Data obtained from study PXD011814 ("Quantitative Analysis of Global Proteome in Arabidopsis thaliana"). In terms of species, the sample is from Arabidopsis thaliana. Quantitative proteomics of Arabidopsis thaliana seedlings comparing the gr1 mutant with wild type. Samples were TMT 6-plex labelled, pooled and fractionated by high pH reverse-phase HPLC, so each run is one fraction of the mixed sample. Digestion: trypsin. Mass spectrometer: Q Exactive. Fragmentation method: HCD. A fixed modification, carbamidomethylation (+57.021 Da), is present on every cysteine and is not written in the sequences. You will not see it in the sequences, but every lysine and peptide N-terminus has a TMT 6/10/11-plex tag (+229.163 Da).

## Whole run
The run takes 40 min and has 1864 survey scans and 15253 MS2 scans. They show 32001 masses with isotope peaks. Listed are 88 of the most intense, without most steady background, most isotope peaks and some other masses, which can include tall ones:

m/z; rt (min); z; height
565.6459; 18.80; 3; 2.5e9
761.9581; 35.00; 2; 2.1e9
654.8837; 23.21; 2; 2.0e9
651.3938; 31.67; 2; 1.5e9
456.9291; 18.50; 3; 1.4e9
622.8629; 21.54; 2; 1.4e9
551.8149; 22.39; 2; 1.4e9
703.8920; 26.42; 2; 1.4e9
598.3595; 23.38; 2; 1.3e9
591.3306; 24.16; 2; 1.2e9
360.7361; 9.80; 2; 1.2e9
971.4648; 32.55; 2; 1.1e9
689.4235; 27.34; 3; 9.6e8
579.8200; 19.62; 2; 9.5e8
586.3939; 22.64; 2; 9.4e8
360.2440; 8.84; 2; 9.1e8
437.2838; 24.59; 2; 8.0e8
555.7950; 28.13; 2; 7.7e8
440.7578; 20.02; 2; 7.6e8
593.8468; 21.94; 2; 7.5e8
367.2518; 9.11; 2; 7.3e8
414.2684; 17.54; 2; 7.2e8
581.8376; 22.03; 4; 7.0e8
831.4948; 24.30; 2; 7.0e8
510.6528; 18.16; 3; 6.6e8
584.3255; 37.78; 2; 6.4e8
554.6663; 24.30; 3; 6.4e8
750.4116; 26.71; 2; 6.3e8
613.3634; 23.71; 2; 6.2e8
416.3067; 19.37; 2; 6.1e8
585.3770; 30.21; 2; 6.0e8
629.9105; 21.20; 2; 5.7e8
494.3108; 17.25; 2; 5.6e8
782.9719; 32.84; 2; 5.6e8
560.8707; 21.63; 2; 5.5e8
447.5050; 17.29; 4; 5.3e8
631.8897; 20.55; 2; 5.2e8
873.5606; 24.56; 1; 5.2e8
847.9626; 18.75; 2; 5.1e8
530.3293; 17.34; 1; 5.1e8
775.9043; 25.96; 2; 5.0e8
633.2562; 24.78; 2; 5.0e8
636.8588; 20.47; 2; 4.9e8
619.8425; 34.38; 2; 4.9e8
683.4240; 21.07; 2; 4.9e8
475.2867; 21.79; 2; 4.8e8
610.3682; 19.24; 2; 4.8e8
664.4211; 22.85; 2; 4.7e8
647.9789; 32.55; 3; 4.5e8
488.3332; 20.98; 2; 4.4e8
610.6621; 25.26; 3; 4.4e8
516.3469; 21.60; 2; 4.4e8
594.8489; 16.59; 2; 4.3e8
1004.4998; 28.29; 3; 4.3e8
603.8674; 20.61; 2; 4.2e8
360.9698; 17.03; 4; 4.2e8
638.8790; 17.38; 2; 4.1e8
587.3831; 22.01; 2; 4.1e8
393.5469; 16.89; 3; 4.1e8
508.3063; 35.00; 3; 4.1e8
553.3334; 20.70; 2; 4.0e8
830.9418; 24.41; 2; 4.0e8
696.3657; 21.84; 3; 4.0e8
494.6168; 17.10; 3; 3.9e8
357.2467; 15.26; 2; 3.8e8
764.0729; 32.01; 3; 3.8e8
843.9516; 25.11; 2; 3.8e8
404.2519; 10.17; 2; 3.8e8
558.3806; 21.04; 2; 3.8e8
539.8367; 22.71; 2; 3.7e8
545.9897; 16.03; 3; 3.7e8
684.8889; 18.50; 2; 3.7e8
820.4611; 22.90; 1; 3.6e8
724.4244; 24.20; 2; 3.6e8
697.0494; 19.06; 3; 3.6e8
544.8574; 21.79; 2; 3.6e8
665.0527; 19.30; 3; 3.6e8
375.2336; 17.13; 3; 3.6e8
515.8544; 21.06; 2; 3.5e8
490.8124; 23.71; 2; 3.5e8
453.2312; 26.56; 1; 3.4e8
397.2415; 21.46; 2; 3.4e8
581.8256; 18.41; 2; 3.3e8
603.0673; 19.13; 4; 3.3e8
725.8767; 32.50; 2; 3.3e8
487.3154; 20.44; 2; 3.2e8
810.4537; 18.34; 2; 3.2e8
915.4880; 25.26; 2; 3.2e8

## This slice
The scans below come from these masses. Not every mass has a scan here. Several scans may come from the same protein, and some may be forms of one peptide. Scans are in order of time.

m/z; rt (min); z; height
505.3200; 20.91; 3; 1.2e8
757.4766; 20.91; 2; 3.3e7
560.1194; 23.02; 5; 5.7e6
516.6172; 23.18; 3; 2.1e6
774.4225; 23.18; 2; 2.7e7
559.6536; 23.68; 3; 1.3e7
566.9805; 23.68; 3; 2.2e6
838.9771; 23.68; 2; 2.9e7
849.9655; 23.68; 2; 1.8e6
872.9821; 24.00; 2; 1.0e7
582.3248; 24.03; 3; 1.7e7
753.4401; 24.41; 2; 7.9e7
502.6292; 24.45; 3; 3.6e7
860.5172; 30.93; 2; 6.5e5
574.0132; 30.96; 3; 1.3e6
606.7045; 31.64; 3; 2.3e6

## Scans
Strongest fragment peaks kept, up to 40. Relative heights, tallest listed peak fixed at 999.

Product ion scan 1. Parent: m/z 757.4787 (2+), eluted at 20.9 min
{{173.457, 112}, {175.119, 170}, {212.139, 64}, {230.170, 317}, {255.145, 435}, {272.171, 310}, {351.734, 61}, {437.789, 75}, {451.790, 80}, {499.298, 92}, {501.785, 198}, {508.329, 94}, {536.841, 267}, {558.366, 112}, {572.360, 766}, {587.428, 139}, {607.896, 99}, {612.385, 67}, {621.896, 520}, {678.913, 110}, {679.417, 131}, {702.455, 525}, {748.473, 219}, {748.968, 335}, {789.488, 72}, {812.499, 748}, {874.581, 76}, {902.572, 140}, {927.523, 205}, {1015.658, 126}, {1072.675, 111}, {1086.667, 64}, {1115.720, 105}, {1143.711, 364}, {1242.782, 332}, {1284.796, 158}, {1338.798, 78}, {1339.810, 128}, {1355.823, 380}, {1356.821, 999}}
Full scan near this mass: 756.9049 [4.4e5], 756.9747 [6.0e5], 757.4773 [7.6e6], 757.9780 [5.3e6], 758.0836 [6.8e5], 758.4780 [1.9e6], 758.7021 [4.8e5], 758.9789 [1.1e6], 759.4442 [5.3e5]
Proposed peptide: KDSIIGAVPR (prob. 0.99)
Peak annotations:
y1 175.119
cleaved tag 230.170
y2-NH3 255.145
y2 272.171
y5 499.298
b5(2+) 508.329
b6(2+) 536.841
b7(2+) 572.360
b1 587.428
y6 612.385
b8(2+) 621.896
b2 702.455
prec-H2O(2+) 748.473
prec-NH3(2+) 748.968
b3 789.488
y8 812.499
a4 874.581
b4 902.572
y9 927.523
b5 1015.658
b6 1072.675
a7 1115.720
b7 1143.711
b8 1242.782

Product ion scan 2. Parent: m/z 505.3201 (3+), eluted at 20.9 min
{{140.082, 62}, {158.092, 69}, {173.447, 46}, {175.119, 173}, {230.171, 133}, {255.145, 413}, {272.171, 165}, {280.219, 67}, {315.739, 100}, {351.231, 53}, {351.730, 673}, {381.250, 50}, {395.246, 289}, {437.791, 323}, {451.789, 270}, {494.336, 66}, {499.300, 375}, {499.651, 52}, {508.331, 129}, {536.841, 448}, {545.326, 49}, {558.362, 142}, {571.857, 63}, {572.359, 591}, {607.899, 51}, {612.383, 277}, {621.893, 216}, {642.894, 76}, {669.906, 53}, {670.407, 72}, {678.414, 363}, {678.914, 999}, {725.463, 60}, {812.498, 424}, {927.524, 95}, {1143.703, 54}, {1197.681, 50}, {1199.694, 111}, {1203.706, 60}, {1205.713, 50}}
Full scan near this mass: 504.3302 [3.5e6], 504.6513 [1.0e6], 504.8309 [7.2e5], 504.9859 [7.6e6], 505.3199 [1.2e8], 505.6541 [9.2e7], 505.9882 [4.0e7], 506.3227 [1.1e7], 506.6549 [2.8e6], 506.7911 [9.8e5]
Same neutral mass as scan 1, in a different charge state and at about the same time. The peaks in common include that scan's b7(2+), b8(2+), y1, y2, y5, y6, y8 and y9.
Proposed peptide: KDSIIGAVPR (prob. 0.99)
Peak annotations:
y1-NH3 158.092
y1 175.119
cleaved tag 230.171
y2-NH3 255.145
y2 272.171
b2(2+) 351.730
b3(2+) 395.246
b4(2+) 451.789
y5 499.300
b5(2+) 508.331
b6(2+) 536.841
b7(2+) 572.359
y6 612.383
b8(2+) 621.893
y7 725.463
y8 812.498
y9 927.524
b7 1143.703

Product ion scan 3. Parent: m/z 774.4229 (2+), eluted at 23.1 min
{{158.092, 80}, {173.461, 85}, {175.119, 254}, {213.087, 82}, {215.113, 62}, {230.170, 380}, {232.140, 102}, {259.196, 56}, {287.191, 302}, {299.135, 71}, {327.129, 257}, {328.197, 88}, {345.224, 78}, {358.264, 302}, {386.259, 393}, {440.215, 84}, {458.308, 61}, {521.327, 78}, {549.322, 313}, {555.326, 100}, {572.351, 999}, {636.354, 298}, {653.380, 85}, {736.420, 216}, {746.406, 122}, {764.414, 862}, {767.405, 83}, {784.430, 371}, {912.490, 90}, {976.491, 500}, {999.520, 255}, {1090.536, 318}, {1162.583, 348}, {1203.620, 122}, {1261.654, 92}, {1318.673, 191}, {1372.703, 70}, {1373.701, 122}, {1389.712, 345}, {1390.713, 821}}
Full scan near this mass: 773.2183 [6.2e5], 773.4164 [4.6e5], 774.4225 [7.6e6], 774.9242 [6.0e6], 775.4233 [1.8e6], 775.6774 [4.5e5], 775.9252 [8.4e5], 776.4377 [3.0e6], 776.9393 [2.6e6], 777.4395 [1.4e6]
Proposed peptide: GVYSQPDNILGR (prob. 0.99)
Peak annotations:
y1-NH3 158.092
y1 175.119
internal PD 213.087
y2-NH3 215.113
cleaved tag 230.170
y2 232.140
a1 259.196
b1 287.191
internal PDN 327.129
y3-NH3 328.197
y3 345.224
a2 358.264
b2 386.259
internal PDNI 440.215
y4 458.308
a3 521.327
b3 549.322
y5-NH3 555.326
y5 572.351
b4 636.354
a5 736.420
b5-H2O 746.406
b5 764.414
y7-NH3 767.405
y7 784.430
y8 912.490
b7 976.491
y9 999.520
b8 1090.536
y10 1162.583
b9 1203.620
y11 1261.654

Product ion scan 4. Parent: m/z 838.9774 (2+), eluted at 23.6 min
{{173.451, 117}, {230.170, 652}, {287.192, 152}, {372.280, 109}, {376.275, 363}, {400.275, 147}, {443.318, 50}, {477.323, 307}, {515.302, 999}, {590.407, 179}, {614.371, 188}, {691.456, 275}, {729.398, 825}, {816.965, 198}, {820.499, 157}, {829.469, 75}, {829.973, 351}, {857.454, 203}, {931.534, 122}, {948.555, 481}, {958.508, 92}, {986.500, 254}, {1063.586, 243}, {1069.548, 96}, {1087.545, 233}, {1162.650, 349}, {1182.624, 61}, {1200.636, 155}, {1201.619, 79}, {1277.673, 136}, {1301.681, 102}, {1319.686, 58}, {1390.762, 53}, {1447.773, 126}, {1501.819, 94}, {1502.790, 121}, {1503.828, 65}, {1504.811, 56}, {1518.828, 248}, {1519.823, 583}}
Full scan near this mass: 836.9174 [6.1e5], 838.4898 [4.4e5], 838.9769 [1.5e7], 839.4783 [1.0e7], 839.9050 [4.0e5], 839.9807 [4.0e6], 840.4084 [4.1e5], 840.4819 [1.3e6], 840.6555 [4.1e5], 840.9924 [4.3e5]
Proposed peptide: GLDVDQETLTK (prob. 0.99)
Peak annotations:
cleaved tag 230.170
b1 287.192
a2 372.280
y1 376.275
b2 400.275
y2 477.323
b3 515.302
y3 590.407
b4 614.371
y4 691.456
b5 729.398
y5 820.499
prec-H2O(2+) 829.973
b6 857.454
y6-NH3 931.534
y6 948.555
a7 958.508
b7 986.500
y7 1063.586
b8 1087.545
y8 1162.650
b9-H2O 1182.624
b9 1200.636
y9 1277.673
b10 1301.681
y10 1390.762

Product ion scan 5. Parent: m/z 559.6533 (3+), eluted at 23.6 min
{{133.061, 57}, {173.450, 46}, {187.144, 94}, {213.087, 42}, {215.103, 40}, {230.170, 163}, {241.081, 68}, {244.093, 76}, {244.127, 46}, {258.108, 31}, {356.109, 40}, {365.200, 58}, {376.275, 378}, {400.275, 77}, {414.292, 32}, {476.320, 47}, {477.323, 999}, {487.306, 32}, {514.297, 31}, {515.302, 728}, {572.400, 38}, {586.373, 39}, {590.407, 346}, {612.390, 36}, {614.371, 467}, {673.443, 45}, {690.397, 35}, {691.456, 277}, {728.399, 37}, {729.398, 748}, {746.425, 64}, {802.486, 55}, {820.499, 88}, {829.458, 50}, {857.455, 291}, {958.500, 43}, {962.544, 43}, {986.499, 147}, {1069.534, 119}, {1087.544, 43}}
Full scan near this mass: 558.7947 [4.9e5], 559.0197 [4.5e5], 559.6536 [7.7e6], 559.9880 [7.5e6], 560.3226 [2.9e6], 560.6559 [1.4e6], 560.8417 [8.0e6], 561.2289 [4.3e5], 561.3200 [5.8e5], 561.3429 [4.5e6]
The same neutral mass as scan 4, at another charge and at about the same time. The peaks in common include scan 4's b6, b7, b8, y1, y2, y3, y4 and y5.
Proposed peptide: GLDVDQETLTK (prob. 0.99)
Peak annotations:
internal DV 215.103
cleaved tag 230.170
internal DQ 244.093
internal QE 258.108
y1 376.275
b2 400.275
y2 477.323
a3 487.306
b3 515.302
y3-H2O 572.400
a4 586.373
y3 590.407
b4 614.371
y4-H2O 673.443
y4 691.456
b5 729.398
y5-H2O 802.486
y5 820.499
a6 829.458
b6 857.455
a7 958.500
b7 986.499
b8-H2O 1069.534
b8 1087.544

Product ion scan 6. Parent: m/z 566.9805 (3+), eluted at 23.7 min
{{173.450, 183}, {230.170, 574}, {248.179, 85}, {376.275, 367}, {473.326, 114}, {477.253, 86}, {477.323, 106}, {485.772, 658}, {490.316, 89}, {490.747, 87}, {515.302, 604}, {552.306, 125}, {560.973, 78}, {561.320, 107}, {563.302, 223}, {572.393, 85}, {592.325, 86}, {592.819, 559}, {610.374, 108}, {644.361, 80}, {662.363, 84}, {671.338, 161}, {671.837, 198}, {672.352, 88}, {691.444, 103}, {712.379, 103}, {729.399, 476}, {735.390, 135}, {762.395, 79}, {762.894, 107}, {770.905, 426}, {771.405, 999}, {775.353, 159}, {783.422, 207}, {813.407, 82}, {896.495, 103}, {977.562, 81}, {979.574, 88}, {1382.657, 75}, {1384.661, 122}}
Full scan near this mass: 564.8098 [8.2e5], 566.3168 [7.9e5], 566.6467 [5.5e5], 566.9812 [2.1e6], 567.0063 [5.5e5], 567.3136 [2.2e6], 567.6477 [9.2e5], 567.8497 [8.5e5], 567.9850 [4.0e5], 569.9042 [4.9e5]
Relative to scan 4, the neutral mass is about 21.98 Da heavier. Recurring here: scan 4's b3, b5, y1 and y2.
Proposed peptide: GLDVDQETLTK with a sodium ion in place of a proton (+21.982 Da) (unlocalised) (prob. 0.90)
Peak annotations:
cleaved tag 230.170
y1 376.275
y2 477.323
y6(2+) 485.772
b3 515.302
prec-H2O(3+) 560.973
y3-H2O 572.393
y8(2+) 592.819
b5 729.399

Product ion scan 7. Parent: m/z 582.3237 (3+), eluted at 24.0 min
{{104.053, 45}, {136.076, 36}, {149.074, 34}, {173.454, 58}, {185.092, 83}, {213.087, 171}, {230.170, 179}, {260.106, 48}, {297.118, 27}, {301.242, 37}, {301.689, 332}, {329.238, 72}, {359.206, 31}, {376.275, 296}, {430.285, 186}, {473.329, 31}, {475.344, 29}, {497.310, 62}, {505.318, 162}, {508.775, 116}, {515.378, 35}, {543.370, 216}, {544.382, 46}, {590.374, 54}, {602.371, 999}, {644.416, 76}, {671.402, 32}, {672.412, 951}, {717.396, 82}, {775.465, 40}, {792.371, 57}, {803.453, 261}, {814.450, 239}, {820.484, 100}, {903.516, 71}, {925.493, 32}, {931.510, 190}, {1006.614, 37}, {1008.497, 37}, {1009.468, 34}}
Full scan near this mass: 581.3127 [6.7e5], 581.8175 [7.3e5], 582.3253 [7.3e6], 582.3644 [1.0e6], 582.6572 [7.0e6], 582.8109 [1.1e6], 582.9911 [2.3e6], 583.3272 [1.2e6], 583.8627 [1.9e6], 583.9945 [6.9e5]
Proposed peptide: VTIEMQPDPEK (prob. 0.99)
Peak annotations:
imm. M 104.053
internal PD-CO 185.092
internal PD 213.087
cleaved tag 230.170
internal MQ 260.106
a1 301.242
y3(2+) 301.689
b1 329.238
y4(2+) 359.206
y1 376.275
b2 430.285
y2 505.318
a3 515.378
b3 543.370
y3 602.371
a4 644.416
b4 672.412
y4 717.396
b5 803.453
y5 814.450
a6 903.516
b6 931.510

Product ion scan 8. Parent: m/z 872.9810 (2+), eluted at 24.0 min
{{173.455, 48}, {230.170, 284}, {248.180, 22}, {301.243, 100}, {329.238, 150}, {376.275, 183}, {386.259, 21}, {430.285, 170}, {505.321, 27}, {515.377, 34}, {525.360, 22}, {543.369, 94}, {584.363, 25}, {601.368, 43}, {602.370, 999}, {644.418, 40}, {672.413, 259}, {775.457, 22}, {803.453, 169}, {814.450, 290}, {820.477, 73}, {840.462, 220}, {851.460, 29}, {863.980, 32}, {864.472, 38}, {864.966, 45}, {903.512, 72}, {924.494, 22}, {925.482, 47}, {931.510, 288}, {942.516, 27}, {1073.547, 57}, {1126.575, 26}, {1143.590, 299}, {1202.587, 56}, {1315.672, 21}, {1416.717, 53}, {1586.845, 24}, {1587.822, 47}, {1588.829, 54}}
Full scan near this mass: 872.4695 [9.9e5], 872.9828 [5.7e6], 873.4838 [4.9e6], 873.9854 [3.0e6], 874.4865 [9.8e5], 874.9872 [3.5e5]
Same neutral mass as scan 7, at another charge and at about the same time. Shared peaks include scan 7's b3, b4, b5, b6, y1, y2, y3 and y5.
Proposed peptide: VTIEMQPDPEK (prob. 0.99)
Peak annotations:
cleaved tag 230.170
a1 301.243
b1 329.238
y1 376.275
b2 430.285
y2 505.321
a3 515.377
b3-H2O 525.360
b3 543.369
y3-H2O 584.363
y3 602.370
a4 644.418
b4 672.413
a5 775.457
b5 803.453
y5 814.450
prec-H2O(2+) 863.980
prec-NH3(2+) 864.472
a6 903.512
y6-H2O 924.494
y6-NH3 925.482
b6 931.510
y6 942.516
y7 1073.547
b8 1143.590
y8 1202.587
y9 1315.672
y10 1416.717

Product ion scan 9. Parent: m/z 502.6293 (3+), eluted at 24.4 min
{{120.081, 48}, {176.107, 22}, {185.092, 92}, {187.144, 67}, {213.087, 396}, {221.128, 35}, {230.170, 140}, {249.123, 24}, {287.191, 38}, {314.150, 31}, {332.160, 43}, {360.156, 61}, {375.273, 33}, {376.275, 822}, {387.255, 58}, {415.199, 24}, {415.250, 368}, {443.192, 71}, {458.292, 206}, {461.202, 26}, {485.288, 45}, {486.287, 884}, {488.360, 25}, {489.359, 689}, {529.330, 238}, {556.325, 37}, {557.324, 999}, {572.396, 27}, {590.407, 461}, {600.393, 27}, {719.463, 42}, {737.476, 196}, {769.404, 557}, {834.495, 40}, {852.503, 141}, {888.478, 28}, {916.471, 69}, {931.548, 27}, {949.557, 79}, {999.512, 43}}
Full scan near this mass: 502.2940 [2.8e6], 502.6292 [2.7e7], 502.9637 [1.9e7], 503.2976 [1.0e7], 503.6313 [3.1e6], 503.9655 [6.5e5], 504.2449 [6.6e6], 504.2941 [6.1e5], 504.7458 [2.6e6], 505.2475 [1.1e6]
Proposed peptide: GQAAPDFTLK (prob. 0.99)
Peak annotations:
imm. F 120.081
internal PD-CO 185.092
internal PD 213.087
internal FT-CO 221.128
cleaved tag 230.170
internal FT 249.123
b1 287.191
internal PDF 360.156
y1 376.275
a2 387.255
b2 415.250
a3 458.292
internal PDFT 461.202
b3 486.287
y2 489.359
a4 529.330
b4 557.324
y3-H2O 572.396
y3 590.407
y4-H2O 719.463
y4 737.476
b6 769.404
y5-H2O 834.495
y5 852.503
a7 888.478
b7 916.471
y6-H2O 931.548
y6 949.557
b8-H2O 999.512

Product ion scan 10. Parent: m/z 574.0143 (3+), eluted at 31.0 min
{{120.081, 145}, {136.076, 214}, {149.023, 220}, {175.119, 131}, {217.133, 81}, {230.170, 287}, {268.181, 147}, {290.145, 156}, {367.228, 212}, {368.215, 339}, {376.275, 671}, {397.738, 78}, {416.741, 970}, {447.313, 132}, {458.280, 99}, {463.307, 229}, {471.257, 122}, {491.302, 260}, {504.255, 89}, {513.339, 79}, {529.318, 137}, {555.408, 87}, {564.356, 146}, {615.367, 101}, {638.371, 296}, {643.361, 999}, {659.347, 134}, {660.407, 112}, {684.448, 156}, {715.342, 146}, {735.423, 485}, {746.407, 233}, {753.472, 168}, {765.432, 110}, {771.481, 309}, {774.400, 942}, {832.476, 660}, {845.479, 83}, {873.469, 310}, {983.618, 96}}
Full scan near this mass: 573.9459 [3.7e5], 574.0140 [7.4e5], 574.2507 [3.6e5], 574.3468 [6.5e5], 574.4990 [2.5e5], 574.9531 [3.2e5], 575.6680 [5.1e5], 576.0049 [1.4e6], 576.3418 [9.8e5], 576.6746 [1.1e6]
Proposed peptide: VLLESLANSTSK (prob. 0.99)
Peak annotations:
cleaved tag 230.170
y1 376.275
y2 463.307
b3 555.408
y3 564.356
b4 684.448
b5-H2O 753.472
y5 765.432
b5 771.481

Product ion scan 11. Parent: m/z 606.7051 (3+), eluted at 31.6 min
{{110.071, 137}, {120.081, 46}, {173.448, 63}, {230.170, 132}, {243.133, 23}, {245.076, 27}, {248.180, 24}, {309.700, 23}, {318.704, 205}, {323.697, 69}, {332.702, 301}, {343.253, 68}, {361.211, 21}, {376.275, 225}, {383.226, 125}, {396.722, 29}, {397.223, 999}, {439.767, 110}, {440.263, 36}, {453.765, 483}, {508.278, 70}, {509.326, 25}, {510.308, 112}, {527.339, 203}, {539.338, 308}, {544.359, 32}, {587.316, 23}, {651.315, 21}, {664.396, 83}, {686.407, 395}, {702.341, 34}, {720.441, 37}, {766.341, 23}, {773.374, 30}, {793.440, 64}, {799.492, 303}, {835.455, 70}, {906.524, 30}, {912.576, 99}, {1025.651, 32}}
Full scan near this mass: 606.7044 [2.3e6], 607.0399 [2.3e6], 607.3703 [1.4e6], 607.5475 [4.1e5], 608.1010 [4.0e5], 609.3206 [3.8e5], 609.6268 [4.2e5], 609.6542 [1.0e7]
Proposed peptide: LPSHELLLFYK (prob. 0.99)
Peak annotations:
imm. H 110.071
imm. F 120.081
cleaved tag 230.170
internal EL 243.133
b4-H2O(2+) 323.697
b4(2+) 332.702
b1 343.253
y1 376.275
b5(2+) 397.223
b6(2+) 453.765
b3-H2O 509.326
b7(2+) 510.308
b3 527.339
y2 539.338
b4 664.396
y3 686.407
b5 793.440
y4 799.492
b6 906.524
y5 912.576
y6 1025.651

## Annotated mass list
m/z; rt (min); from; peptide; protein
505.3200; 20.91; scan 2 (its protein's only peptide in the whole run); KDSIIGAVPR; At3g15360 (rests on one peptide)
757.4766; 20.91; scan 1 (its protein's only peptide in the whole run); KDSIIGAVPR; At3g15360 (rests on one peptide)
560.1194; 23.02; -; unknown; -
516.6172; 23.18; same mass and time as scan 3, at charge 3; GVYSQPDNILGR; PREP1 (or a close relative)
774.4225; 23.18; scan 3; GVYSQPDNILGR; PREP1 (or a close relative)
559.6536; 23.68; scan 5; GLDVDQETLTK; PREP1
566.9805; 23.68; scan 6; GLDVDQETLTK with a sodium ion in place of a proton (+21.982 Da); the site is not settled; PREP1
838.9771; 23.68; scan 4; GLDVDQETLTK; PREP1
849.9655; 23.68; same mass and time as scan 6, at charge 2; GLDVDQETLTK + a sodium ion in place of a proton (+21.982 Da) (site open); PREP1
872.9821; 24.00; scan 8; VTIEMQPDPEK; PREP1 (or a close relative)
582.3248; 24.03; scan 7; VTIEMQPDPEK; PREP1 (or a close relative)
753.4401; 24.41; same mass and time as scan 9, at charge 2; GQAAPDFTLK; PRXQ
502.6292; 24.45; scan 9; GQAAPDFTLK; PRXQ
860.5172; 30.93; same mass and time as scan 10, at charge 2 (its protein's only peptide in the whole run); VLLESLANSTSK; At5g13560 (Q8GY46) (rests on one peptide)
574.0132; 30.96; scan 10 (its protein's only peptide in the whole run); VLLESLANSTSK; At5g13560 (Q8GY46) (rests on one peptide)
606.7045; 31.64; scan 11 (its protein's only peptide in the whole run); LPSHELLLFYK; Sialidase domain-containing protein (Q9FHH3) (rests on one peptide)

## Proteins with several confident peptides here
- Scans 3, 4, 5, 6, 7 and 8: 3 peptides of Presequence protease 1, chloroplastic/mitochondrial (PREP1, Q9LJL3). These scans cover residues 265-276, 562-572 and 978-988 of its 1080 residues. 2 of the peptides could also come from a close relative.